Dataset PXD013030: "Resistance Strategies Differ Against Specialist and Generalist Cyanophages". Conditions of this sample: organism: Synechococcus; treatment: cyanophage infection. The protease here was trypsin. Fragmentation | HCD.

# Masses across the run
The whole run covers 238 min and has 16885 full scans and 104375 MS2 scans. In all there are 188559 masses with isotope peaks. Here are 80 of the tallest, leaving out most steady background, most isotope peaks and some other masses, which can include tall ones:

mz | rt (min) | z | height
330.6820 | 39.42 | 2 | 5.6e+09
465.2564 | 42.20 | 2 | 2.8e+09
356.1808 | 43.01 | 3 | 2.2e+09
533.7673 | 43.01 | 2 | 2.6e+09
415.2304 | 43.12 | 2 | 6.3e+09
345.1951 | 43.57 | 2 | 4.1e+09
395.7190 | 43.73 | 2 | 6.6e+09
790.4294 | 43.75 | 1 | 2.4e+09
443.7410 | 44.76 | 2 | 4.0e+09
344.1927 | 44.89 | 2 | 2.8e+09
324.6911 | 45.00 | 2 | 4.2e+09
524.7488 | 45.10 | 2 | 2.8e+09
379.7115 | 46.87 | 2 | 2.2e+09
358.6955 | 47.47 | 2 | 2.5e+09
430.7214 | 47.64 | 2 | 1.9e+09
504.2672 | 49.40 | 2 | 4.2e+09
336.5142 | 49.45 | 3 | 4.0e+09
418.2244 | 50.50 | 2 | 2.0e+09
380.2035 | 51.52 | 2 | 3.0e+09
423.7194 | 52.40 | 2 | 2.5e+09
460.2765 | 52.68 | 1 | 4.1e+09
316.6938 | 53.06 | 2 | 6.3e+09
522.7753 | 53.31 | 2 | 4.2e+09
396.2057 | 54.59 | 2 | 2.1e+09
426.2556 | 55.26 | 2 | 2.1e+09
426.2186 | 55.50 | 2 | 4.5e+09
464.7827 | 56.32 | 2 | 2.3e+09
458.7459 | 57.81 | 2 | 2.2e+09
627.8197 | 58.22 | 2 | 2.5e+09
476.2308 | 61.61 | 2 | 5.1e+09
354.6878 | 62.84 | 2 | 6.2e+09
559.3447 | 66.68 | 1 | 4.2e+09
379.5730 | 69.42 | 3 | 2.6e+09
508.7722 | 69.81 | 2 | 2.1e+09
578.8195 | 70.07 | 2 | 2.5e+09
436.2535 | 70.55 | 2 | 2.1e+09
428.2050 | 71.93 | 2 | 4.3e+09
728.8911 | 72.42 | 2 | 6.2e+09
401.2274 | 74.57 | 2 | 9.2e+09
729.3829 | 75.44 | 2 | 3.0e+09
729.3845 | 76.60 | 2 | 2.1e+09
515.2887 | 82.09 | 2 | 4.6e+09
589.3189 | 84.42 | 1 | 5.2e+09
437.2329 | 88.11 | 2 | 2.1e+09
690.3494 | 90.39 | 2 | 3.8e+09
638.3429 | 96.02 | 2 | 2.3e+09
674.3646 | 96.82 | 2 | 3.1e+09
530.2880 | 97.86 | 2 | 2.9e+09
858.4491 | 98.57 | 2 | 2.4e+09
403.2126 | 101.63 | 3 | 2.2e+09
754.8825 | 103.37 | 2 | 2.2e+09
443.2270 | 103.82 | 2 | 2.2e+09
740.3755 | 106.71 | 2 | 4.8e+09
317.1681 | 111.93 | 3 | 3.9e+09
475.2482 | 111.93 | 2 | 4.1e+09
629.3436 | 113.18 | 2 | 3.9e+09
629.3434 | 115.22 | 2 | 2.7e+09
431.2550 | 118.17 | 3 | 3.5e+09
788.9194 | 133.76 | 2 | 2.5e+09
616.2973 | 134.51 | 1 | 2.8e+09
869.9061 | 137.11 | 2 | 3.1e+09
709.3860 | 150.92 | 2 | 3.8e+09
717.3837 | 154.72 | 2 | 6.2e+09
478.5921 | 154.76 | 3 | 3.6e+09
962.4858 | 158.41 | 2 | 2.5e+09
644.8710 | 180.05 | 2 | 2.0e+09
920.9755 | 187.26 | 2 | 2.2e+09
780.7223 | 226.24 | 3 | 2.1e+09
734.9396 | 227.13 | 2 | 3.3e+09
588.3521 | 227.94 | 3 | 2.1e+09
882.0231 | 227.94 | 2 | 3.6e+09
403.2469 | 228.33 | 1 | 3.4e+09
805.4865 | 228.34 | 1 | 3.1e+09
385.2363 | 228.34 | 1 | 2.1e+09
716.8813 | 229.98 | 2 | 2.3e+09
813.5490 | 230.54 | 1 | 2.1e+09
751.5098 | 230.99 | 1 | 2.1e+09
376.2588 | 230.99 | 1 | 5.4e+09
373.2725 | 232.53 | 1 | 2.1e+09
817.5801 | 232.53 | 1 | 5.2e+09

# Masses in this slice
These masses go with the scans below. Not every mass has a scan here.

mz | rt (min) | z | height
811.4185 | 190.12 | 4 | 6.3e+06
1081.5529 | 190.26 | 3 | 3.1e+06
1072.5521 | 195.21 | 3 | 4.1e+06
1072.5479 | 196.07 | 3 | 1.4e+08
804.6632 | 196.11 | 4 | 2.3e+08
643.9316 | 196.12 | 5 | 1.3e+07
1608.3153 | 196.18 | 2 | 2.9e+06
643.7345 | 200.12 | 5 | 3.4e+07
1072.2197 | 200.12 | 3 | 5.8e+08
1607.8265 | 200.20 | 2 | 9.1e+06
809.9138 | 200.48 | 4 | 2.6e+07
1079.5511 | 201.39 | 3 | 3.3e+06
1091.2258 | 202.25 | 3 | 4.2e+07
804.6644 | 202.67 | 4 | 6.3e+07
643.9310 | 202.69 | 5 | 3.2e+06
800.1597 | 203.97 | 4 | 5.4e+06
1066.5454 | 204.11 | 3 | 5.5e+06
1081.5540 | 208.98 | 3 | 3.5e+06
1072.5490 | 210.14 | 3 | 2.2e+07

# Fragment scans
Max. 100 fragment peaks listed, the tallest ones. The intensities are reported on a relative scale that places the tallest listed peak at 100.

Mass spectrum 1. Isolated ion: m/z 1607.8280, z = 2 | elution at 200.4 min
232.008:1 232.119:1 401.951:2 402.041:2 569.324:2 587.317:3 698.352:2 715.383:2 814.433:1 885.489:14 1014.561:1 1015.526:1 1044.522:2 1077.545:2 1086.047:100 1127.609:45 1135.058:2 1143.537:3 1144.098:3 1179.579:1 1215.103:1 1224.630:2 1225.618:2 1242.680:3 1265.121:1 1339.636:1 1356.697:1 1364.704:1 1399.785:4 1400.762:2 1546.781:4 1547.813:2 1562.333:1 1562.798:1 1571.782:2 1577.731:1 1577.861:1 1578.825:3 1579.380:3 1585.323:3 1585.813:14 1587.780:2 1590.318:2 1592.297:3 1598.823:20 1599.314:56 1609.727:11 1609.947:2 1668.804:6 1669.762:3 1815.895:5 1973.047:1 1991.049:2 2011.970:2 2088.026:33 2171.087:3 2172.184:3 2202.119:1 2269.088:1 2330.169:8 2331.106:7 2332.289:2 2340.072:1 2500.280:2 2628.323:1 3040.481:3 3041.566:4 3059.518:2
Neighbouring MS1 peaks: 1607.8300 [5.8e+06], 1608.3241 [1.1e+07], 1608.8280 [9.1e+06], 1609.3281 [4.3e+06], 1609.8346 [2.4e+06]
Leading candidate: SVVTTVVTAADAAGRFPSQNDLEAVQGNIQR - 90%
Fragment matches: 587.317 is y5 | 715.383 is y6 | 885.489 is y8 | 1127.609 is y10 | 1356.697 is y12 | 1571.782 is y14 | 1668.804 is y15 | 1815.895 is y16 | 2171.087 is y20 | 1086.047 is y20++ | 1265.121 is y24++ | 2088.026 is b21 | 1044.522 is b21++ | 2330.169 is b23 | 2500.280 is b25 | 2628.323 is b26 | 3040.481 is b30 | 698.352 is y6-NH3 | 1224.630 is y11-H2O | 1339.636 is y12-NH3 | 2011.970 is y18-NH3 | 1077.545 is y20-NH3++ | 2269.088 is y21-NH3 | 1135.058 is y21-NH3++ | 569.324 is b6-H2O | 1225.618 is b14-H2O | 1598.823 is prec-H2O++ | 1599.314 is prec-NH3++

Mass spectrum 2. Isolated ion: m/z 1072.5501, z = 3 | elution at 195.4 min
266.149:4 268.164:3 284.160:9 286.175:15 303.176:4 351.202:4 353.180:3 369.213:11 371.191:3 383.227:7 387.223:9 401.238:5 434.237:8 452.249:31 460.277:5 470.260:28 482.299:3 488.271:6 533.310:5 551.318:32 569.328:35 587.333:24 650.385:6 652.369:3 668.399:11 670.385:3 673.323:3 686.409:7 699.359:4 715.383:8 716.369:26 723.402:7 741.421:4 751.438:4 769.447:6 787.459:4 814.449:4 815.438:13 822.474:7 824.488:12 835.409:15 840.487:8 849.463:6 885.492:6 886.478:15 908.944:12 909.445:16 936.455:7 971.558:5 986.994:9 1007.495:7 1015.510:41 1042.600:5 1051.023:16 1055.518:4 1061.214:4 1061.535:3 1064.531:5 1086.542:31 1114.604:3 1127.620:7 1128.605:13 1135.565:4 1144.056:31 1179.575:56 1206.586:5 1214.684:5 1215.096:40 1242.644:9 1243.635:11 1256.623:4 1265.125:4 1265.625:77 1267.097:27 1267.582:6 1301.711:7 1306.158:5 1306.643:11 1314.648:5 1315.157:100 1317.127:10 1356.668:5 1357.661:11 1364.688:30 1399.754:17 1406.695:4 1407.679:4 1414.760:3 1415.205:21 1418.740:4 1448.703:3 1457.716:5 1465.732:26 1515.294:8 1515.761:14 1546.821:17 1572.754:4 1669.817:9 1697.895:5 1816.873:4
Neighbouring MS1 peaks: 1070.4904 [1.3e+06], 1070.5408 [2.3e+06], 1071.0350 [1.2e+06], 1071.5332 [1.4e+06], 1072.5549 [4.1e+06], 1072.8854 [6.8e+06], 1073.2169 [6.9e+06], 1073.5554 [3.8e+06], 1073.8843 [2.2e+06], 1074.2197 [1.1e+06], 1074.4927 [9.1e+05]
Compared with scan 1, this peptide measures about 0.99 Da heavier. Moved by the same mass: that scan's y6 to 716.369, y8 to 886.478, y10 to 1128.605, y12 to 1357.661, y14 to 1572.754.
Leading candidate: SVVTTVVTAADAAGRFPSQNDLEAVQ[+0.9840]GNIQR - 65%; alternatively SVVTTVVTAADAAGRFPSQNDLEAVQGN[+0.9840]IQR - 25%
Positional isomers that this scan does not fully resolve.
Fragment matches (first sequence): 303.176 is y2 | 716.369 is y6 | 815.438 is y7 | 886.478 is y8 | 1015.510 is y9 | 1128.605 is y10 | 1357.661 is y12 | 1572.754 is y14 | 1669.817 is y15 | 835.409 is y15++ | 1816.873 is y16 | 908.944 is y16++ | 1051.023 is y19++ | 1086.542 is y20++ | 1144.056 is y21++ | 1179.575 is y22++ | 1215.096 is y23++ | 1265.625 is y24++ | 1364.688 is y26++ | 1415.205 is y27++ | 1465.732 is y28++ | 286.175 is b3 | 387.223 is b4 | 488.271 is b5 | 587.333 is b6 | 686.409 is b7 | 787.459 is b8 | 1243.635 is b14 | 1399.754 is b15 | 1546.821 is b16 | 986.994 is b20++ | 1315.157 is b26++ | 1206.586 is y23-NH3++ | 1256.623 is y24-H2O++ | 1406.695 is y27-NH3++ | 268.164 is b3-H2O | 369.213 is b4-H2O | 470.260 is b5-H2O | 569.328 is b6-H2O | 668.399 is b7-H2O | 769.447 is b8-H2O | 840.487 is b9-H2O | 1306.158 is b26-H2O++ | 1306.643 is b26-NH3++ | 1448.703 is b29-NH3++ | 460.277 is a5 | 401.238 is int. VVTT | 909.445 is y16++ isotope

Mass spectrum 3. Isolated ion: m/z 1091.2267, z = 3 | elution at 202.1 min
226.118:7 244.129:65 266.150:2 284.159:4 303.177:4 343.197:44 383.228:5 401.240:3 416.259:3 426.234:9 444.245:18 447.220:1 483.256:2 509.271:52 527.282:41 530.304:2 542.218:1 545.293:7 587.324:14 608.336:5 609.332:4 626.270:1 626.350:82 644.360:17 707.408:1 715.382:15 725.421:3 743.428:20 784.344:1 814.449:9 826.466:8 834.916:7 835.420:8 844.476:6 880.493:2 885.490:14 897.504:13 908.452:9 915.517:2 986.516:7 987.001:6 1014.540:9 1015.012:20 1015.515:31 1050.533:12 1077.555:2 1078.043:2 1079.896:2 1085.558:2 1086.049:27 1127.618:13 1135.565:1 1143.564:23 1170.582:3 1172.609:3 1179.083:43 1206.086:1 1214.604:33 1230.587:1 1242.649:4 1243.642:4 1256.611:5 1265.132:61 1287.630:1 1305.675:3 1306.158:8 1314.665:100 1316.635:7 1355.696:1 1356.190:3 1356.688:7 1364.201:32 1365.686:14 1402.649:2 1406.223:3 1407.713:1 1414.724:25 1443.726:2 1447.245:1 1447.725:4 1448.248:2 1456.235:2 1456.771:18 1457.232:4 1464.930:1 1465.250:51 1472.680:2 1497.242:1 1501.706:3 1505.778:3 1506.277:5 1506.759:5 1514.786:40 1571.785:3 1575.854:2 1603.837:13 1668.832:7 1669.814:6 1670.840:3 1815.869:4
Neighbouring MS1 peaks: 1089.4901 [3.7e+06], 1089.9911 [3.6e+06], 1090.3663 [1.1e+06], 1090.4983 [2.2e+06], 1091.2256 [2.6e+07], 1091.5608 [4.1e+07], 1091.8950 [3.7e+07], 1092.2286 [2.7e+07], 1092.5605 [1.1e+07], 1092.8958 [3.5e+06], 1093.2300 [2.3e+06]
Relative to scan 1, this peptide measures about 57.02 Da heavier. The peaks in common include that scan's y6, y8, y10, y12, y14, y15, y20++ and y24++.
Leading candidate: [+57.0215]-SVVTTVVTAADAAGRFPSQNDLEAVQGNIQR - 75%
Fragment matches: 303.177 is y2 | 416.259 is y3 | 530.304 is y4 | 587.324 is y5 | 715.382 is y6 | 814.449 is y7 | 885.490 is y8 | 1014.540 is y9 | 1127.618 is y10 | 1242.649 is y11 | 1356.688 is y12 | 1571.785 is y14 | 1668.832 is y15 | 834.916 is y15++ | 908.452 is y16++ | 986.516 is y17++ | 1015.012 is y18++ | 1050.533 is y19++ | 1086.049 is y20++ | 1143.564 is y21++ | 1179.083 is y22++ | 1214.604 is y23++ | 1265.132 is y24++ | 1314.665 is y25++ | 1364.201 is y26++ | 1414.724 is y27++ | 1465.250 is y28++ | 1514.786 is y29++ | 244.129 is b2 | 343.197 is b3 | 444.245 is b4 | 545.293 is b5 | 644.360 is b6 | 743.428 is b7 | 844.476 is b8 | 915.517 is b9 | 1172.609 is b12 | 1243.642 is b13 | 1456.771 is b15 | 1603.837 is b16 | 1015.515 is b20++ | 1170.582 is y22-NH3++ | 1206.086 is y23-NH3++ | 1256.611 is y24-NH3++ | 1306.158 is y25-NH3++ | 1355.696 is y26-NH3++ | 1406.223 is y27-NH3++ | 1456.235 is y28-H2O++ | 1505.778 is y29-H2O++ | 1506.277 is y29-NH3++ | 226.118 is b2-H2O | 426.234 is b4-H2O | 527.282 is b5-H2O | 626.350 is b6-H2O | 725.421 is b7-H2O | 826.466 is b8-H2O | 897.504 is b9-H2O | 1575.854 is a16 | 1085.558 is prec-NH3+++ | 401.240 is int. VVTT | 542.218 is int. PSQND | 835.420 is y15++ isotope | 1356.190 is y26-NH3++ isotope

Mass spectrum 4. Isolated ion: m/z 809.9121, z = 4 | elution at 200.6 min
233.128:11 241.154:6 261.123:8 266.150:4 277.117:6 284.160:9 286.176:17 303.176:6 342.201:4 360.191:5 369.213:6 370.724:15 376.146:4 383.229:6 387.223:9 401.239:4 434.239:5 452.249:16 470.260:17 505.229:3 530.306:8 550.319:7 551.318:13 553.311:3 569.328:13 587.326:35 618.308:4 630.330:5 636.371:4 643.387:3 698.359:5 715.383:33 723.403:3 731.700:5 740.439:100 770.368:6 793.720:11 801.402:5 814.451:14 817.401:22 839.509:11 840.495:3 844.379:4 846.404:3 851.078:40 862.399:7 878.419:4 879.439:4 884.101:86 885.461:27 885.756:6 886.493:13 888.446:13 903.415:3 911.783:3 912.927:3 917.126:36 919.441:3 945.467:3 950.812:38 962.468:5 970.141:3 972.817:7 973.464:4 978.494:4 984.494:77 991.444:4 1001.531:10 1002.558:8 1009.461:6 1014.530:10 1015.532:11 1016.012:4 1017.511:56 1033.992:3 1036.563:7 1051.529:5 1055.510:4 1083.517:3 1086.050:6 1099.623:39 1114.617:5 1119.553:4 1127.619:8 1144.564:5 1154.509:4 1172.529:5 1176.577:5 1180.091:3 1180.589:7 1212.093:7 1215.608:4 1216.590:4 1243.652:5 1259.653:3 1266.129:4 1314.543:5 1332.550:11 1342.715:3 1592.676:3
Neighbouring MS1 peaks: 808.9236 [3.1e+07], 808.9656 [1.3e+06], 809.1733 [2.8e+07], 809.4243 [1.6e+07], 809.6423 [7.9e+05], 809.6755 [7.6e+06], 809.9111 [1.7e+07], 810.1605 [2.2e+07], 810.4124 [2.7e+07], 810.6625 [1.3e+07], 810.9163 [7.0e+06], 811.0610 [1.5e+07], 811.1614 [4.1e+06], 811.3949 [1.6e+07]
Compared with scan 1, the neutral mass is about 21.98 Da heavier. Shared peaks include that scan's y5, y6 and y10. Shifted by that mass, divided by the ion's charge: scan 1's b21++ to 1055.510.
Leading candidate: SVVTTVVTAADAAGRFPSQNDLEAVQGNIQR and a sodium ion in place of a proton (+21.982 Da), position not fixed by the fragments - 90%
Fragment matches: 303.176 is y2 | 530.306 is y4 | 587.326 is y5 | 715.383 is y6 | 814.451 is y7 | 1014.530 is y9 | 1127.619 is y10 | 919.441 is y16++ | 731.700 is y20+++ | 793.720 is y22+++ | 817.401 is y23+++ | 851.078 is y24+++ | 884.101 is y25+++ | 917.126 is y26+++ | 950.812 is y27+++ | 984.494 is y28+++ | 1017.511 is y29+++ | 286.176 is b3 | 387.223 is b4 | 1243.652 is b14 | 1055.510 is b21++ | 1176.577 is b23++ | 1212.093 is b24++ | 698.359 is y6-NH3 | 1216.590 is y23-H2O++ | 369.213 is b4-H2O | 470.260 is b5-H2O | 569.328 is b6-H2O | 978.494 is b20-NH3++ | 401.239 is int. VVTT | 1015.532 is y9 isotope

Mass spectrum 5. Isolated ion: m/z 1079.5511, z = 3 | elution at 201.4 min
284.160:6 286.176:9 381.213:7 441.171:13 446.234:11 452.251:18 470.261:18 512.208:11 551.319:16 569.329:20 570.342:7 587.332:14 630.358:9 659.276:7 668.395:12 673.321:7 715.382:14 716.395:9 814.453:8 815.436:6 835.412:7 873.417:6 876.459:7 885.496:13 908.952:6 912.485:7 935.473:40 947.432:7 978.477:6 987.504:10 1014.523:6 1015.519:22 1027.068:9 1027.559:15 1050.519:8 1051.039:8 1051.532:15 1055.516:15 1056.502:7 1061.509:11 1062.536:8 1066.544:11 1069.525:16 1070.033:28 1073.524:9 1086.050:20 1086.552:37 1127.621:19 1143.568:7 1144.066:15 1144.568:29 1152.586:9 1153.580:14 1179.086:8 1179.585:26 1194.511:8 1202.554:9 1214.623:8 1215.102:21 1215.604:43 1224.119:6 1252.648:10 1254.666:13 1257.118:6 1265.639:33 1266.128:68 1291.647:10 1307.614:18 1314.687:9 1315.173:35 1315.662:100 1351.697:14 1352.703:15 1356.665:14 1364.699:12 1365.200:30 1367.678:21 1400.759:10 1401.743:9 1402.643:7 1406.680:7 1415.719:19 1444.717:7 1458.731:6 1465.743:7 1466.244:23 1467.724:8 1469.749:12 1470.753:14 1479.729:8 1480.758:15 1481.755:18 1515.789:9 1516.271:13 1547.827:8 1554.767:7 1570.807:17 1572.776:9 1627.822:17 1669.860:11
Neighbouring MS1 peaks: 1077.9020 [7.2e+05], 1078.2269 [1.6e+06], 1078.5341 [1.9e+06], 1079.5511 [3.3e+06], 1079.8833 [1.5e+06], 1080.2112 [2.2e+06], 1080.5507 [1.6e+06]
Leading candidate: unknown

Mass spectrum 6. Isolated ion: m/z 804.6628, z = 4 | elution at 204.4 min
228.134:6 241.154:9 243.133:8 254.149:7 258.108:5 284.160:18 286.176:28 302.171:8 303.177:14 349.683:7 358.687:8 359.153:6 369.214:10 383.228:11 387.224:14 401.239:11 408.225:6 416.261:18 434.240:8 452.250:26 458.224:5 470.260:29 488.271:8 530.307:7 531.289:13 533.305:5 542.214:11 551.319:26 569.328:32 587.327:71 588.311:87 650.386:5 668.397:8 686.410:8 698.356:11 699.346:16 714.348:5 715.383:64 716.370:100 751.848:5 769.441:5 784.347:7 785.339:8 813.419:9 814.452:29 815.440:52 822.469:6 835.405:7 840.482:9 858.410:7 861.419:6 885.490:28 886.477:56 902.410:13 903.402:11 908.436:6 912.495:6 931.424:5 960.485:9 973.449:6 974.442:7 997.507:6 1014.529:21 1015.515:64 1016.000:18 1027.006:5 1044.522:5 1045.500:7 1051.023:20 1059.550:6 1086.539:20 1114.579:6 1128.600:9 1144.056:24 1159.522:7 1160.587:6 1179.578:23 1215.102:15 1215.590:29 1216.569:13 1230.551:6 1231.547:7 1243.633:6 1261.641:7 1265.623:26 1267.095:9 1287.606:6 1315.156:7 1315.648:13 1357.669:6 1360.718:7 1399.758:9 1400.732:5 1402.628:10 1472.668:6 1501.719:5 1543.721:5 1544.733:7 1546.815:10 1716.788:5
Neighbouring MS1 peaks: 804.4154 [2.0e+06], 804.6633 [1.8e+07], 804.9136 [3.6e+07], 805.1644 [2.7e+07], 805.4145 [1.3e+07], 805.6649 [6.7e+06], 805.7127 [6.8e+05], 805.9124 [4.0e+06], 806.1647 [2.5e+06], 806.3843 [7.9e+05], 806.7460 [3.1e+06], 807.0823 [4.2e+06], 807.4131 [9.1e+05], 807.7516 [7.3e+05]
Against scan 1, the neutral mass is about 0.98 Da heavier. The peaks in common include scan 1's b21++. Moved by the same mass: scan 1's y5 to 588.311, y6 to 716.370, y8 to 886.477, y10 to 1128.600, y12 to 1357.669.
Leading candidate: SVVTTVVTAADAAGRFPSQNDLEAVQGN[+0.9840]IQR - 95%
Fragment matches: 303.177 is y2 | 416.261 is y3 | 531.289 is y4 | 588.311 is y5 | 716.370 is y6 | 358.687 is y6++ | 815.440 is y7 | 408.225 is y7++ | 886.477 is y8 | 1015.515 is y9 | 1128.600 is y10 | 1357.669 is y12 | 835.405 is y15++ | 1051.023 is y19++ | 1086.539 is y20++ | 1144.056 is y21++ | 1179.578 is y22++ | 1215.102 is y23++ | 1265.623 is y24++ | 1315.156 is y25++ | 286.176 is b3 | 387.224 is b4 | 488.271 is b5 | 686.410 is b7 | 1399.758 is b15 | 1546.815 is b16 | 1044.522 is b21++ | 699.346 is y6-NH3 | 997.507 is y9-H2O | 369.214 is b4-H2O | 470.260 is b5-H2O | 569.328 is b6-H2O | 668.397 is b7-H2O | 769.441 is b8-H2O | 840.482 is b9-H2O | 228.134 is int. VQ | 243.133 is int. LE | 258.108 is int. AAD | 284.160 is int. VTT-H2O | 302.171 is int. VTT | 359.153 is int. TAAD | 401.239 is int. VVTT | 1315.648 is y25++ isotope

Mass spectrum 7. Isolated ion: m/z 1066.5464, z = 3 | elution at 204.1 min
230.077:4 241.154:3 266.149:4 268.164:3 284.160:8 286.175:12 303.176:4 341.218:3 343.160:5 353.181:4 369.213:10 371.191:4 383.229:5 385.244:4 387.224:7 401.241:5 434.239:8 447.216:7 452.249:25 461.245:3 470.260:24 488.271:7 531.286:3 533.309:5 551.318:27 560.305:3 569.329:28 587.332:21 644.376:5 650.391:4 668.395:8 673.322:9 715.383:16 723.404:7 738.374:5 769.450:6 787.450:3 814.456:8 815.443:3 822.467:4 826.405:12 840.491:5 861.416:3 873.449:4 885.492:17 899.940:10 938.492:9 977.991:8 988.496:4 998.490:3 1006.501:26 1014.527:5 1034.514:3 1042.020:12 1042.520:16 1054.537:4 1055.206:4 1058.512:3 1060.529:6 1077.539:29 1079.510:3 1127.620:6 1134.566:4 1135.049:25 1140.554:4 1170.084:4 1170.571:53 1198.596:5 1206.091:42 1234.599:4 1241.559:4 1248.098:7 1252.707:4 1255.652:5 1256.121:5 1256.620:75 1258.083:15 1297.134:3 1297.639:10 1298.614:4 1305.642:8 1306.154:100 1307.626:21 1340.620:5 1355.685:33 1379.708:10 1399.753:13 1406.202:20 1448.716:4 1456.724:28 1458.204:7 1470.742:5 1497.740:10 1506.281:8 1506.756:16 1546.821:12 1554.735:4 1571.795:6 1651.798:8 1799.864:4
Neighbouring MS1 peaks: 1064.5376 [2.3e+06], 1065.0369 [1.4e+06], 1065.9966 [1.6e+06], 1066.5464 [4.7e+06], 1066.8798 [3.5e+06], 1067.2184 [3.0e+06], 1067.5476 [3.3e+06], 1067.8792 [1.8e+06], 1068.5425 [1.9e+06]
Relative to scan 1, the neutral mass is about 17.02 Da lighter. Shared peaks include that scan's y6, y8 and y10. Moved by the same mass, divided by the ion's charge: scan 1's y14 to 1554.735, y15 to 1651.798, y20++ to 1077.539, y24++ to 1256.620.
Leading candidate: SVVTTVVTAADAAGRFPSQN[-17.0265]DLEAVQGNIQR - 55%; alternatively SVVTTVVTAADAAGRFPSQ[-17.0265]NDLEAVQGNIQR - 15%
Positional isomers that this scan does not fully resolve.
Fragment matches (first sequence): 303.176 is y2 | 715.383 is y6 | 814.456 is y7 | 885.492 is y8 | 1014.527 is y9 | 1127.620 is y10 | 1554.735 is y14 | 1651.798 is y15 | 826.405 is y15++ | 899.940 is y16++ | 977.991 is y17++ | 1006.501 is y18++ | 1042.020 is y19++ | 1077.539 is y20++ | 1135.049 is y21++ | 1170.571 is y22++ | 1206.091 is y23++ | 1256.620 is y24++ | 1355.685 is y26++ | 1406.202 is y27++ | 1456.724 is y28++ | 1506.281 is y29++ | 286.175 is b3 | 387.224 is b4 | 488.271 is b5 | 587.332 is b6 | 787.450 is b8 | 1399.753 is b15 | 1546.821 is b16 | 1306.154 is b26++ | 1248.098 is y24-NH3++ | 1497.740 is y29-NH3++ | 268.164 is b3-H2O | 369.213 is b4-H2O | 470.260 is b5-H2O | 569.329 is b6-H2O | 668.395 is b7-H2O | 769.450 is b8-H2O | 840.491 is b9-H2O | 1297.134 is b26-H2O++ | 1297.639 is b26-NH3++ | 1060.529 is prec-H2O+++ | 401.241 is int. VVTT | 1042.520 is y19++ isotope

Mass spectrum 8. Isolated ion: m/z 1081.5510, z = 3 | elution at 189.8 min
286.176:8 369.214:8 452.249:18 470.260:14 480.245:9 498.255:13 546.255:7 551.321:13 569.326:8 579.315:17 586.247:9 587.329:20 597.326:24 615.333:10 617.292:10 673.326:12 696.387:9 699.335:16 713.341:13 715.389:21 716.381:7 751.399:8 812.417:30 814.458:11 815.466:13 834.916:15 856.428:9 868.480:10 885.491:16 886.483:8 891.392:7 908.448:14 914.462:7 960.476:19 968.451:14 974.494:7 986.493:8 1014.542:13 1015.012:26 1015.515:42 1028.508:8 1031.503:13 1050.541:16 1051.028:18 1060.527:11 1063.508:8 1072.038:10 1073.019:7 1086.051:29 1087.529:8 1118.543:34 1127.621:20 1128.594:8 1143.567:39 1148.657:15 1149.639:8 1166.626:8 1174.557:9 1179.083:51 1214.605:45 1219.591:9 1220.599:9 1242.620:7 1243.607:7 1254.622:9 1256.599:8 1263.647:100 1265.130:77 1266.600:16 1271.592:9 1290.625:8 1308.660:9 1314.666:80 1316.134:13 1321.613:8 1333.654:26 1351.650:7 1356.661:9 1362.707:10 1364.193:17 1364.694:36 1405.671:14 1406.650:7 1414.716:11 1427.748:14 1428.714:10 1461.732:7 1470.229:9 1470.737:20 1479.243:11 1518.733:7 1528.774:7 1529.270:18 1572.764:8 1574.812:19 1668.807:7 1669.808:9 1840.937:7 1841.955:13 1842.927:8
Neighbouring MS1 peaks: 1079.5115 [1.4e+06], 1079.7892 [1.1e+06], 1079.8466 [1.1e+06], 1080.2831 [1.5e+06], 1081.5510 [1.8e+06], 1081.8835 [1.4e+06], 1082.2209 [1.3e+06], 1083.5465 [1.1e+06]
Relative to scan 1, this peptide measures about 27.99 Da heavier. Recurring here: scan 1's y5, y6, y8, y10, y15, y20++ and y24++.
Leading candidate: SVVTT[+27.9949]VVTAADAAGRFPSQNDLEAVQGNIQR - 85%; alternatively SVVT[+27.9949]TVVTAADAAGRFPSQNDLEAVQGNIQR - 5%
Positional isomers that this scan does not fully resolve.
Fragment matches (first sequence): 587.329 is y5 | 715.389 is y6 | 814.458 is y7 | 885.491 is y8 | 1014.542 is y9 | 1127.621 is y10 | 1242.620 is y11 | 1356.661 is y12 | 1668.807 is y15 | 834.916 is y15++ | 908.448 is y16++ | 986.493 is y17++ | 1015.012 is y18++ | 1050.541 is y19++ | 1086.051 is y20++ | 1179.083 is y22++ | 1265.130 is y24++ | 1314.666 is y25++ | 1364.193 is y26++ | 1428.714 is y27++ | 1479.243 is y28++ | 1528.774 is y29++ | 286.176 is b3 | 615.333 is b6 | 815.466 is b8 | 886.483 is b9 | 1143.567 is b12 | 1214.605 is b13 | 1427.748 is b15 | 1574.812 is b16 | 1470.737 is b29++ | 1256.599 is y24-NH3++ | 1470.229 is y28-H2O++ | 369.214 is b4-H2O | 498.255 is b5-H2O | 597.326 is b6-H2O | 696.387 is b7-H2O | 868.480 is b9-H2O | 1405.671 is b28-NH3++ | 1461.732 is b29-H2O++ | 1015.515 is y18++ isotope | 1364.694 is y26++ isotope | 1529.270 is y29++ isotope | 1669.808 is y15 isotope

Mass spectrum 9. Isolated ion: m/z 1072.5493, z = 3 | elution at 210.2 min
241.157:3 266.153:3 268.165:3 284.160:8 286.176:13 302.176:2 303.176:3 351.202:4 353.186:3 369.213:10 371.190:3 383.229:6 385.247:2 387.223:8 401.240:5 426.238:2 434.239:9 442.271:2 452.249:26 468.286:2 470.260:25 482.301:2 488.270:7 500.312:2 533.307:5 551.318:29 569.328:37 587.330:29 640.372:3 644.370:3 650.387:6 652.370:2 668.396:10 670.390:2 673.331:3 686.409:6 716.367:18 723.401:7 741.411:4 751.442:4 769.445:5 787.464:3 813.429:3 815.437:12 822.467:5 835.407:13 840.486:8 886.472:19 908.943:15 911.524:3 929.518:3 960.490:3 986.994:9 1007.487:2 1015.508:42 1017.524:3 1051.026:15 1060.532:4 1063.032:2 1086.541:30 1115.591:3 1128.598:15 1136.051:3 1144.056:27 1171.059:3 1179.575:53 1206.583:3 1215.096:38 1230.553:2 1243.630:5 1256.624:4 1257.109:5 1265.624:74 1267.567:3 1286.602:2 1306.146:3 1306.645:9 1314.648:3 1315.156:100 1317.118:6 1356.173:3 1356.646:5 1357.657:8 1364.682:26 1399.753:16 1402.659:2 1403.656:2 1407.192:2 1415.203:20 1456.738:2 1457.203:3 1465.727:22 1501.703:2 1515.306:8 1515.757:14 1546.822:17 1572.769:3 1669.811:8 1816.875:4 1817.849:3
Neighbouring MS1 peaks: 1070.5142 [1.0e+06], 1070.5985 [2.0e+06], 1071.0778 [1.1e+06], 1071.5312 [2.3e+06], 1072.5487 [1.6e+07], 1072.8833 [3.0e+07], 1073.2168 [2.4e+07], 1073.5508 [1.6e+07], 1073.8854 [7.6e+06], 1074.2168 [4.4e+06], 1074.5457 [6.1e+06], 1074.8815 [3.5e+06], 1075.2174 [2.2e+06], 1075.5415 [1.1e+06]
Same neutral mass as scan 6, at another charge, but 6 min later. A modification may sit on another residue here, which would move the fragments between the two sites. Shared peaks include scan 6's y12, y15++, y19++, y20++, y21++, y22++, y23++ and y24++.
Leading candidate: SVVTTVVTAADAAGRFPSQNDLEAVQ[+0.9840]GNIQR - 70%; alternatively SVVTTVVTAADAAGRFPSQNDLEAVQGN[+0.9840]IQR - 20%
Positional isomers that this scan does not fully resolve.
Fragment matches (first sequence): 303.176 is y2 | 716.367 is y6 | 815.437 is y7 | 886.472 is y8 | 1015.508 is y9 | 1128.598 is y10 | 1357.657 is y12 | 1572.769 is y14 | 1669.811 is y15 | 835.407 is y15++ | 1816.875 is y16 | 908.943 is y16++ | 1051.026 is y19++ | 1086.541 is y20++ | 1144.056 is y21++ | 1179.575 is y22++ | 1215.096 is y23++ | 1265.624 is y24++ | 1364.682 is y26++ | 1415.203 is y27++ | 1465.727 is y28++ | 286.176 is b3 | 387.223 is b4 | 488.270 is b5 | 587.330 is b6 | 686.409 is b7 | 787.464 is b8 | 929.518 is b10 | 1115.591 is b12 | 1399.753 is b15 | 1546.822 is b16 | 986.994 is b20++ | 1315.156 is b26++ | 1171.059 is y22-NH3++ | 1206.583 is y23-NH3++ | 1256.624 is y24-H2O++ | 1257.109 is y24-NH3++ | 1356.173 is y26-NH3++ | 1456.738 is y28-H2O++ | 1457.203 is y28-NH3++ | 268.165 is b3-H2O | 369.213 is b4-H2O | 470.260 is b5-H2O | 569.328 is b6-H2O | 668.396 is b7-H2O | 769.445 is b8-H2O | 840.486 is b9-H2O | 911.524 is b10-H2O | 813.429 is b17-H2O++ | 1306.146 is b26-H2O++ | 1306.645 is b26-NH3++ | 401.240 is int. VVTT

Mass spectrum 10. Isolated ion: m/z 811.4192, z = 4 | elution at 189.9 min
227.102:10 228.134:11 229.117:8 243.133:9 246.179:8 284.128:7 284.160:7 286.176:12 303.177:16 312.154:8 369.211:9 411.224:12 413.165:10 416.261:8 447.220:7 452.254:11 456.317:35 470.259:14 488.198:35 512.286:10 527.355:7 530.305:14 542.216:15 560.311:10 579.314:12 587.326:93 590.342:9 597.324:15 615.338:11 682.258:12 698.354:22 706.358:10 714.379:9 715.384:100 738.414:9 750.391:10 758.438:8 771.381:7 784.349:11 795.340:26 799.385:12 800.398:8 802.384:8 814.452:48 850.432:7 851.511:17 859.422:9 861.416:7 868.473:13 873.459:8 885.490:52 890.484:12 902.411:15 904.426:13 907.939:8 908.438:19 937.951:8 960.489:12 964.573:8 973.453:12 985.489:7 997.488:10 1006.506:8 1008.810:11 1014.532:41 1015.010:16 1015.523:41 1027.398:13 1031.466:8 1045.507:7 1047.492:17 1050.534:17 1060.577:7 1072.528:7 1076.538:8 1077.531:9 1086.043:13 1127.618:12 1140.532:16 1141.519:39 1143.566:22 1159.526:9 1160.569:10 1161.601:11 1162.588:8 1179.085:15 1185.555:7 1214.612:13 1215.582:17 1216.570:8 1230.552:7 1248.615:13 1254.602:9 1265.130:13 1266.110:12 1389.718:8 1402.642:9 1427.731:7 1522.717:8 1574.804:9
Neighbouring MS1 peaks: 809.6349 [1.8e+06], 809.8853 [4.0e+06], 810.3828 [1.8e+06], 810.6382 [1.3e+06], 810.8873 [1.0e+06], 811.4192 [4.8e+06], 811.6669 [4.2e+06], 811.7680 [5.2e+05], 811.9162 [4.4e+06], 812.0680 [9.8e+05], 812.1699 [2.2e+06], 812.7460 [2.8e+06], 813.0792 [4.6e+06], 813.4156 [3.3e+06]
The same neutral mass as scan 8, in a different charge state and at about the same time. Recurring here: that scan's y8, y9, y10, y18++, y19++, y20++, y22++ and y24++.
Leading candidate: SVVTT[+27.9949]VVTAADAAGRFPSQNDLEAVQGNIQR - 55%; alternatively SVVT[+27.9949]TVVTAADAAGRFPSQNDLEAVQGNIQR - 10%
Positional isomers that this scan does not fully resolve.
Fragment matches (first sequence): 303.177 is y2 | 416.261 is y3 | 530.305 is y4 | 587.326 is y5 | 715.384 is y6 | 814.452 is y7 | 885.490 is y8 | 1014.532 is y9 | 1127.618 is y10 | 1015.010 is y18++ | 1050.534 is y19++ | 1086.043 is y20++ | 1143.566 is y21++ | 1179.085 is y22++ | 1265.130 is y24++ | 286.176 is b3 | 615.338 is b6 | 714.379 is b15++ | 1574.804 is b16 | 698.354 is y6-NH3 | 1006.506 is y18-NH3++ | 1077.531 is y20-NH3++ | 369.211 is b4-H2O | 597.324 is b6-H2O | 868.473 is b9-H2O | 228.134 is int. VQ | 229.117 is int. T[+27.9949]V | 243.133 is int. LE

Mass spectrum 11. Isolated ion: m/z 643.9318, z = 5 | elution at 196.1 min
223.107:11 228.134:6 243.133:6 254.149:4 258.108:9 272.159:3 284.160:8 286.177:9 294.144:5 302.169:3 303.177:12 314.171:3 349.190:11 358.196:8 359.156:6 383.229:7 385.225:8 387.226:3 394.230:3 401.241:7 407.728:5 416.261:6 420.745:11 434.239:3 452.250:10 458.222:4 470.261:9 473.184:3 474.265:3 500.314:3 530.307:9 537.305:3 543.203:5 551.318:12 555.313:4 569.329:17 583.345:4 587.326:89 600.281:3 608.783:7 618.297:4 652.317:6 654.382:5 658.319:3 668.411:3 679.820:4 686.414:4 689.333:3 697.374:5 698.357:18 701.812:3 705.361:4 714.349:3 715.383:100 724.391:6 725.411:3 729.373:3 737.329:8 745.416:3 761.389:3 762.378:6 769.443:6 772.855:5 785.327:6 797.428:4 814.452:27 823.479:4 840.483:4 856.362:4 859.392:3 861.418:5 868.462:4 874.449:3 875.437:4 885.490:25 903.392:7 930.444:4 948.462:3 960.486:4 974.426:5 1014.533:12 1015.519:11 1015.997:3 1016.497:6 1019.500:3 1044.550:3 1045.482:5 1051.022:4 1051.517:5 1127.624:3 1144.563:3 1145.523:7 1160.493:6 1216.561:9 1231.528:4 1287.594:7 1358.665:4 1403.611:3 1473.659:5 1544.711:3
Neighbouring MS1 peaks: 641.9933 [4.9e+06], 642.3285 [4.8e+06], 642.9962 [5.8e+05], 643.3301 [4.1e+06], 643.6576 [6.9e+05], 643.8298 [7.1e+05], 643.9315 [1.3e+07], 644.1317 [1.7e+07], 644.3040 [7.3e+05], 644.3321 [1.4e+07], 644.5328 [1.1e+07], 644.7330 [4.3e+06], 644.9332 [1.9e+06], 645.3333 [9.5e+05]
Same neutral mass as scan 6, at another charge, but 8 min earlier. A modification may sit on another residue here, which would move the fragments between the two sites. The peaks in common include scan 6's b3, b4, b7, y2, y3 and y19++.
Leading candidate: SVVTTVVTAADAAGRFPSQN[+0.9840]DLEAVQGNIQR - 60%; alternatively SVVTTVVTAADAAGRFPSQ[+0.9840]NDLEAVQGNIQR - 25%
Positional isomers that this scan does not fully resolve.
Fragment matches (first sequence): 303.177 is y2 | 416.261 is y3 | 530.307 is y4 | 587.326 is y5 | 715.383 is y6 | 358.196 is y6++ | 814.452 is y7 | 407.728 is y7++ | 885.490 is y8 | 1014.533 is y9 | 1127.624 is y10 | 1015.519 is y18++ | 1051.022 is y19++ | 286.177 is b3 | 387.226 is b4 | 686.414 is b7 | 1044.550 is b11 | 698.357 is y6-NH3 | 797.428 is y7-NH3 | 868.462 is y8-NH3 | 555.313 is y10-H2O++ | 470.261 is b5-H2O | 569.329 is b6-H2O | 769.443 is b8-H2O | 840.483 is b9-H2O | 228.134 is int. VQ | 243.133 is int. LE | 254.149 is int. VTA-H2O | 258.108 is int. AAD | 272.159 is int. VTA | 284.160 is int. VTT-H2O | 302.169 is int. VTT | 314.171 is int. LEA | 359.156 is int. TAAD | 401.241 is int. VVTT | 543.203 is int. PSQN[+0.9840]D | 1051.517 is y19++ isotope

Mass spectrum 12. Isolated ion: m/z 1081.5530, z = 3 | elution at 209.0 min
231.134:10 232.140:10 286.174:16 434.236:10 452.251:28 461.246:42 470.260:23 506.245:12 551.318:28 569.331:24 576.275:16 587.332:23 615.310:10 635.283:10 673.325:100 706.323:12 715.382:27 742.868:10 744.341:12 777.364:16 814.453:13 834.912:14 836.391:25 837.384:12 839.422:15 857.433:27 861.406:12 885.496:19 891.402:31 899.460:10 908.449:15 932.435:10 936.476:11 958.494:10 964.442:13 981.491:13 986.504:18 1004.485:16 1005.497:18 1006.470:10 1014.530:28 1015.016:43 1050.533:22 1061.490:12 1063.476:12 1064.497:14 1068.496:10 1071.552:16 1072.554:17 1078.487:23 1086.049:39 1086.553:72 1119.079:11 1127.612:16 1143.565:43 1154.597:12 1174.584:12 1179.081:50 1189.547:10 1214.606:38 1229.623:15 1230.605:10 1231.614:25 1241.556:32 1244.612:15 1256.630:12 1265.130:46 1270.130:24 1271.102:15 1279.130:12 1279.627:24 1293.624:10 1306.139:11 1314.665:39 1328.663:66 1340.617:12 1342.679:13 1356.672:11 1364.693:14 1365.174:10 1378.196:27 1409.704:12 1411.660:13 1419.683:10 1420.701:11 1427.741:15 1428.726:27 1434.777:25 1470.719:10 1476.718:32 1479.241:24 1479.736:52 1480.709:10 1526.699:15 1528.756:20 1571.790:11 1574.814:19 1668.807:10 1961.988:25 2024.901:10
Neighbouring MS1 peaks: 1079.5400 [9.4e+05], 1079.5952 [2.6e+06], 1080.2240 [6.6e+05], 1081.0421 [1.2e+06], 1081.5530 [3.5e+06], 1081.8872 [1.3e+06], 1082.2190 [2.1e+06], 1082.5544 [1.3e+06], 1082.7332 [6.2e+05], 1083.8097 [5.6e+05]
The same precursor as scan 8, but 19 min later. A modification may sit on another residue here, which would move the fragments between the two sites. Shared peaks include that scan's y17++, y18++, y19++, y20++, y22++, y27++, y28++ and y29++.
Leading candidate: SVVTTVVT[+27.9949]AADAAGRFPSQNDLEAVQGNIQR - 80%
Fragment matches: 715.382 is y6 | 814.453 is y7 | 885.496 is y8 | 1014.530 is y9 | 1127.612 is y10 | 1356.672 is y12 | 742.868 is y13++ | 1571.790 is y14 | 1668.807 is y15 | 834.912 is y15++ | 908.449 is y16++ | 986.504 is y17++ | 1015.016 is y18++ | 1050.533 is y19++ | 1086.049 is y20++ | 1143.565 is y21++ | 1179.081 is y22++ | 1279.130 is y24++ | 1378.196 is y26++ | 1428.726 is y27++ | 1479.241 is y28++ | 1528.756 is y29++ | 286.174 is b3 | 587.332 is b6 | 1072.554 is b11 | 1214.606 is b13 | 1427.741 is b15 | 1574.814 is b16 | 1328.663 is b26++ | 1470.719 is b29++ | 899.460 is y16-H2O++ | 1270.130 is y24-H2O++ | 1419.683 is y27-H2O++ | 470.260 is b5-H2O | 569.331 is b6-H2O | 1086.553 is y20++ isotope | 1279.627 is y24++ isotope | 1479.736 is y28++ isotope

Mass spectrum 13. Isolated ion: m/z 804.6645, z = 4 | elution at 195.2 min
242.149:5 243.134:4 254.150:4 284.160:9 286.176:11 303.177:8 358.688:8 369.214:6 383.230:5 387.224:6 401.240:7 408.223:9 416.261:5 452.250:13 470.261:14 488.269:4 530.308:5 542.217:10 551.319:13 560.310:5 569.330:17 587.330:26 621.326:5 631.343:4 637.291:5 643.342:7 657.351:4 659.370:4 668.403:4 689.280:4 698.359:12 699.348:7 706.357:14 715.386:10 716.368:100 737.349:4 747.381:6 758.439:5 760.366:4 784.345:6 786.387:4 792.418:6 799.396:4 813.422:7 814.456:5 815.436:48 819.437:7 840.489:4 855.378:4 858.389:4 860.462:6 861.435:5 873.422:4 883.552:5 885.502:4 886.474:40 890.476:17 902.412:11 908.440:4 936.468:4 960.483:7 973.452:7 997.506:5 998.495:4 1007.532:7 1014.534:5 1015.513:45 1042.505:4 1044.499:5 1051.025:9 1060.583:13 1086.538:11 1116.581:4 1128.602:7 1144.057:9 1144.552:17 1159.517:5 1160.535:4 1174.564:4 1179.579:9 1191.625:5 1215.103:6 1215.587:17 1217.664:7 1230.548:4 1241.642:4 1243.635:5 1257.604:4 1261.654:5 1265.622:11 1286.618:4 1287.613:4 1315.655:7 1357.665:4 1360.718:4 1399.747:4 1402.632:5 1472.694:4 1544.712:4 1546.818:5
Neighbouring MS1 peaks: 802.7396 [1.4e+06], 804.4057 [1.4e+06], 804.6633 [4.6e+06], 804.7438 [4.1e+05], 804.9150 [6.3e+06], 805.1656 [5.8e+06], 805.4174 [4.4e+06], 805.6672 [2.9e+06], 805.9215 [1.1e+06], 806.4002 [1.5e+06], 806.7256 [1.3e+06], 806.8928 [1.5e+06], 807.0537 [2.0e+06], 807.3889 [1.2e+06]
Same precursor as scan 6, but 9 min earlier. A modification may sit on another residue here, which would move the fragments between the two sites. Recurring here: scan 6's y10, y12, y19++, y20++, y21++, y22++, y23++ and y24++.
Leading candidate: SVVTTVVTAADAAGRFPSQNDLEAVQ[+0.9840]GNIQR - 85%; alternatively SVVTTVVTAADAAGRFPSQNDLEAVQGN[+0.9840]IQR - 15%
Positional isomers that this scan does not fully resolve.
Fragment matches (first sequence): 303.177 is y2 | 416.261 is y3 | 530.308 is y4 | 716.368 is y6 | 358.688 is y6++ | 815.436 is y7 | 408.223 is y7++ | 886.474 is y8 | 1015.513 is y9 | 1128.602 is y10 | 1357.665 is y12 | 1051.025 is y19++ | 1086.538 is y20++ | 1144.057 is y21++ | 1179.579 is y22++ | 1215.103 is y23++ | 1265.622 is y24++ | 286.176 is b3 | 387.224 is b4 | 488.269 is b5 | 587.330 is b6 | 1243.635 is b14 | 1399.747 is b15 | 1546.818 is b16 | 699.348 is y6-NH3 | 997.506 is y9-H2O | 998.495 is y9-NH3 | 1042.505 is y19-NH3++ | 369.214 is b4-H2O | 470.261 is b5-H2O | 569.330 is b6-H2O | 668.403 is b7-H2O | 840.489 is b9-H2O | 813.422 is b17-H2O++ | 1241.642 is b25-H2O++ | 242.149 is int. IQ | 243.134 is int. LE | 401.240 is int. VVTT | 542.217 is int. PSQND | 1144.552 is y21++ isotope

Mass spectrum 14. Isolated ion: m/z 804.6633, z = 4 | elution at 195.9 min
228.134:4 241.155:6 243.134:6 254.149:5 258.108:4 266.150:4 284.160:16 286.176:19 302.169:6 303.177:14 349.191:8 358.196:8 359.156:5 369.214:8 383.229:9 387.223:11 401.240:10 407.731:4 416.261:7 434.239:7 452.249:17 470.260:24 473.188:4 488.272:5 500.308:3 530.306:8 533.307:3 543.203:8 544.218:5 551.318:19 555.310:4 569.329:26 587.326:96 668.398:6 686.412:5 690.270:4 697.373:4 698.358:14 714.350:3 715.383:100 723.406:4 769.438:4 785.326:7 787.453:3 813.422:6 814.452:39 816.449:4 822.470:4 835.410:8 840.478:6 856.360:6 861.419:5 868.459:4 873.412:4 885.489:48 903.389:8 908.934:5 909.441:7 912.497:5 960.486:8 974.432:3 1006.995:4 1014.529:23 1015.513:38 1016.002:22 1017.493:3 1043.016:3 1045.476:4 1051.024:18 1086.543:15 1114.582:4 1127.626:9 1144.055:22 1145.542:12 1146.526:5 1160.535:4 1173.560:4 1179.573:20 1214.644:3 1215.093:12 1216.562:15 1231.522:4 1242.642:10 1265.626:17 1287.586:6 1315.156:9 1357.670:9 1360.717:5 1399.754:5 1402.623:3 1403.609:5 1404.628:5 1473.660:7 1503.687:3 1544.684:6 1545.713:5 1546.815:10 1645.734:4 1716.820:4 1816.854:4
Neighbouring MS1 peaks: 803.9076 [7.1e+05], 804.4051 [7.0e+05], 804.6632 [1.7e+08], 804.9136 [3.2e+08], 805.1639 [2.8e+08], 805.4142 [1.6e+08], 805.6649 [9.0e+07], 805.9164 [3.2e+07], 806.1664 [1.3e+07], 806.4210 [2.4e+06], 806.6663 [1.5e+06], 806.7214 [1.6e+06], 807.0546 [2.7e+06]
The same precursor as scan 6, but 8 min earlier. A modification may sit on another residue here, which would move the fragments between the two sites. Recurring here: scan 6's y12, y15++, y19++, y20++, y21++, y22++, y23++ and y24++.
Leading candidate: SVVTTVVTAADAAGRFPSQN[+0.9840]DLEAVQGNIQR - 95%
Fragment matches: 303.177 is y2 | 416.261 is y3 | 530.306 is y4 | 587.326 is y5 | 715.383 is y6 | 358.196 is y6++ | 814.452 is y7 | 407.731 is y7++ | 885.489 is y8 | 1014.529 is y9 | 1242.642 is y11 | 1357.670 is y12 | 835.410 is y15++ | 1015.513 is y18++ | 1051.024 is y19++ | 1086.543 is y20++ | 1144.055 is y21++ | 1179.573 is y22++ | 1215.093 is y23++ | 1265.626 is y24++ | 286.176 is b3 | 387.223 is b4 | 488.272 is b5 | 686.412 is b7 | 787.453 is b8 | 1399.754 is b15 | 1546.815 is b16 | 1315.156 is b26++ | 698.358 is y6-NH3 | 868.459 is y8-NH3 | 555.310 is y10-H2O++ | 1006.995 is y18-NH3++ | 369.214 is b4-H2O | 470.260 is b5-H2O | 569.329 is b6-H2O | 668.398 is b7-H2O | 769.438 is b8-H2O | 840.478 is b9-H2O | 228.134 is int. VQ | 243.134 is int. LE | 258.108 is int. AAD | 284.160 is int. VTT-H2O | 302.169 is int. VTT | 359.156 is int. TAAD | 401.240 is int. VVTT | 473.188 is int. N[+0.9840]DLE | 543.203 is int. PSQN[+0.9840]D

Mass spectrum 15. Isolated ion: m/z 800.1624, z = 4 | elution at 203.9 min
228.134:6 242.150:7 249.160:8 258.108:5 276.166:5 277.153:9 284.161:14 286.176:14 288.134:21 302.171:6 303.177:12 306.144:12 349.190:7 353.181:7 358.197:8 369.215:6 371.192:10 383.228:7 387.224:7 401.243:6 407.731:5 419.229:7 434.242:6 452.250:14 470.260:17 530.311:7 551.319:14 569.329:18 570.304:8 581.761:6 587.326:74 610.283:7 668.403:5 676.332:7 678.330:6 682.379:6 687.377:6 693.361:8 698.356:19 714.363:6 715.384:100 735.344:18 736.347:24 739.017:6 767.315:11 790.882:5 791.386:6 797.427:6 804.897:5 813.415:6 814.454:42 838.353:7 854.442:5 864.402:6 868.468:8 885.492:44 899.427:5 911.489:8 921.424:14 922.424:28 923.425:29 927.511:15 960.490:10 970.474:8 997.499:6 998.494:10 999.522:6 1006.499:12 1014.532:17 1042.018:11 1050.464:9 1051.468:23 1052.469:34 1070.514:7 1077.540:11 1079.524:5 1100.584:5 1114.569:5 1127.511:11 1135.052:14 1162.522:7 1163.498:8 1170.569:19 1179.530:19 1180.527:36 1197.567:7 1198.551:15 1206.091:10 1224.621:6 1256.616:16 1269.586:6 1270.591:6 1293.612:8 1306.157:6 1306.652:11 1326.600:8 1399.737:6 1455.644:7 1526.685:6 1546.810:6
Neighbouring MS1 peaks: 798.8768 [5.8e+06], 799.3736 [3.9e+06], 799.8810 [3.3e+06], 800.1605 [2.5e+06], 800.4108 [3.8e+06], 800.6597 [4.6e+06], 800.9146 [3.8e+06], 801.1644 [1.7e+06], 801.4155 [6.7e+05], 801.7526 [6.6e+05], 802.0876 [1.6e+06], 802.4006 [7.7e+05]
Compared with scan 1, the neutral mass is about 17.02 Da lighter. Recurring here: that scan's y5, y6 and y8. Shifted by that mass, divided by the ion's charge: that scan's y20++ to 1077.540, y24++ to 1256.616.
Leading candidate: SVVTTVVTAADAAGRFPSQN[-17.0265]DLEAVQGNIQR - 60%; alternatively SVVTTVVTAADAAGRFPSQ[-17.0265]NDLEAVQGNIQR - 15%
Positional isomers that this scan does not fully resolve.
Fragment matches (first sequence): 303.177 is y2 | 530.311 is y4 | 587.326 is y5 | 715.384 is y6 | 358.197 is y6++ | 814.454 is y7 | 407.731 is y7++ | 885.492 is y8 | 1014.532 is y9 | 1006.499 is y18++ | 1042.018 is y19++ | 1077.540 is y20++ | 1135.052 is y21++ | 1170.569 is y22++ | 1206.091 is y23++ | 1256.616 is y24++ | 286.176 is b3 | 387.224 is b4 | 1546.810 is b16 | 1306.157 is b26++ | 570.304 is y5-NH3 | 698.356 is y6-NH3 | 797.427 is y7-NH3 | 868.468 is y8-NH3 | 997.499 is y9-NH3 | 1224.621 is y11-H2O | 1197.567 is y23-NH3++ | 369.215 is b4-H2O | 470.260 is b5-H2O | 569.329 is b6-H2O | 668.403 is b7-H2O | 228.134 is int. VQ | 242.150 is int. IQ | 258.108 is int. AAD | 284.161 is int. VTT-H2O | 302.171 is int. VTT | 401.243 is int. VVTT | 1306.652 is b26++ isotope

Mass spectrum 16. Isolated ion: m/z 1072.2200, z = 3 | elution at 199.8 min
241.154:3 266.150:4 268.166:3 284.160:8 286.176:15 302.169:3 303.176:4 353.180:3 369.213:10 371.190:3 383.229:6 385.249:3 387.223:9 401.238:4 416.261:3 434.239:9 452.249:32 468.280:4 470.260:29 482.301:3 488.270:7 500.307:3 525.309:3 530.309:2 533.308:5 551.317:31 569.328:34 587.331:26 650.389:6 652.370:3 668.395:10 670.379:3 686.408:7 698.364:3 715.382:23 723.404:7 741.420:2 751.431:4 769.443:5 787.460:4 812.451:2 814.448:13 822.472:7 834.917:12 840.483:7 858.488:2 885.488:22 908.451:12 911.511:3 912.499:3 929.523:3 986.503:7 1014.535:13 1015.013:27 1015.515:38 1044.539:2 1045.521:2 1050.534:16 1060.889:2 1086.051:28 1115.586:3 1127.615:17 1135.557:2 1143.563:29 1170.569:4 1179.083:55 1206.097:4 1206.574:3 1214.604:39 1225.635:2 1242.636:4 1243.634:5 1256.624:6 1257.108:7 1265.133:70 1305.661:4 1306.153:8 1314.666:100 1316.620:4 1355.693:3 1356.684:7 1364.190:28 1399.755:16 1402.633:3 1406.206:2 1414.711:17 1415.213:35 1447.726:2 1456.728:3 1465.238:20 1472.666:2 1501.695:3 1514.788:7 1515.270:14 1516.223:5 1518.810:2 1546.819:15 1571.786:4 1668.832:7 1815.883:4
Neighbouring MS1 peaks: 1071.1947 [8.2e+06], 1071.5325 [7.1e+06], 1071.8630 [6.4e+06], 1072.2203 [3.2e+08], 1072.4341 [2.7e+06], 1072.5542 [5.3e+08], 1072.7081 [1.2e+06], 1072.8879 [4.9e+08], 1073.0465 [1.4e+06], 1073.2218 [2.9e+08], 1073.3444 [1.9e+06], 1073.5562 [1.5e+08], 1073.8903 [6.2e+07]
The same neutral mass as scan 1, at another charge. Recurring here: that scan's y8, y10, y12, y14, y15, y16, y20++ and y24++.
Leading candidate: SVVTTVVTAADAAGRFPSQNDLEAVQGNIQR - 99%
Fragment matches: 303.176 is y2 | 416.261 is y3 | 530.309 is y4 | 715.382 is y6 | 814.448 is y7 | 885.488 is y8 | 1014.535 is y9 | 1127.615 is y10 | 1242.636 is y11 | 1356.684 is y12 | 1571.786 is y14 | 1668.832 is y15 | 834.917 is y15++ | 1815.883 is y16 | 908.451 is y16++ | 986.503 is y17++ | 1015.013 is y18++ | 1050.534 is y19++ | 1086.051 is y20++ | 1143.563 is y21++ | 1179.083 is y22++ | 1214.604 is y23++ | 1265.133 is y24++ | 1364.190 is y26++ | 1414.711 is y27++ | 1465.238 is y28++ | 1514.788 is y29++ | 286.176 is b3 | 387.223 is b4 | 488.270 is b5 | 587.331 is b6 | 686.408 is b7 | 787.460 is b8 | 858.488 is b9 | 929.523 is b10 | 1044.539 is b11 | 1115.586 is b12 | 1243.634 is b14 | 1399.755 is b15 | 1546.819 is b16 | 1314.666 is b26++ | 1456.728 is b29++ | 698.364 is y6-NH3 | 1170.569 is y22-NH3++ | 1206.097 is y23-NH3++ | 1256.624 is y24-NH3++ | 1355.693 is y26-NH3++ | 1406.206 is y27-NH3++ | 268.166 is b3-H2O | 369.213 is b4-H2O | 470.260 is b5-H2O | 569.328 is b6-H2O | 668.395 is b7-H2O | 769.443 is b8-H2O | 840.483 is b9-H2O | 911.511 is b10-H2O | 1225.635 is b14-H2O | 1305.661 is b26-H2O++ | 1306.153 is b26-NH3++ | 1447.726 is b29-H2O++ | 284.160 is int. VTT-H2O | 302.169 is int. VTT | 401.238 is int. VVTT | 1015.515 is y18++ isotope | 1415.213 is y27++ isotope

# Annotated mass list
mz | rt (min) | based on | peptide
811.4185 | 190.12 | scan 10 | SVVTT[+27.9949]VVTAADAAGRFPSQNDLEAVQGNIQR (uncertain)
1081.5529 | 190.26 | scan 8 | SVVTT[+27.9949]VVTAADAAGRFPSQNDLEAVQGNIQR (site uncertain)
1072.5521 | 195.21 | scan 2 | SVVTTVVTAADAAGRFPSQNDLEAVQ[+0.9840]GNIQR (site uncertain)
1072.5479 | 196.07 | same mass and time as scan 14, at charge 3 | SVVTTVVTAADAAGRFPSQN[+0.9840]DLEAVQGNIQR
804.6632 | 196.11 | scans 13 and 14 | SVVTTVVTAADAAGRFPSQN[+0.9840]DLEAVQGNIQR
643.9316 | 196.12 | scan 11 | SVVTTVVTAADAAGRFPSQN[+0.9840]DLEAVQGNIQR (site uncertain)
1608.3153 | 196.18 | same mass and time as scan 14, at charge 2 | SVVTTVVTAADAAGRFPSQN[+0.9840]DLEAVQGNIQR
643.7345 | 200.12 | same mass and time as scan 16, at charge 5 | SVVTTVVTAADAAGRFPSQNDLEAVQGNIQR
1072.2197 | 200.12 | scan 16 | SVVTTVVTAADAAGRFPSQNDLEAVQGNIQR
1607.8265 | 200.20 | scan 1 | SVVTTVVTAADAAGRFPSQNDLEAVQGNIQR
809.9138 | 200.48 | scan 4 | SVVTTVVTAADAAGRFPSQNDLEAVQGNIQR + a sodium ion in place of a proton (+21.982 Da) (site open)
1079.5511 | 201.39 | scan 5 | unknown
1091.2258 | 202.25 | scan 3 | [+57.0215]-SVVTTVVTAADAAGRFPSQNDLEAVQGNIQR (uncertain)
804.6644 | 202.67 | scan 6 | SVVTTVVTAADAAGRFPSQNDLEAVQGN[+0.9840]IQR
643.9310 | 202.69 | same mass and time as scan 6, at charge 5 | SVVTTVVTAADAAGRFPSQNDLEAVQGN[+0.9840]IQR
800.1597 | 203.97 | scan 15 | SVVTTVVTAADAAGRFPSQN[-17.0265]DLEAVQGNIQR (uncertain)
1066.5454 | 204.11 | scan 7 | SVVTTVVTAADAAGRFPSQN[-17.0265]DLEAVQGNIQR (uncertain)
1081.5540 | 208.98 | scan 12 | SVVTTVVT[+27.9949]AADAAGRFPSQNDLEAVQGNIQR (uncertain)
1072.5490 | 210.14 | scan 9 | SVVTTVVTAADAAGRFPSQNDLEAVQ[+0.9840]GNIQR (site uncertain)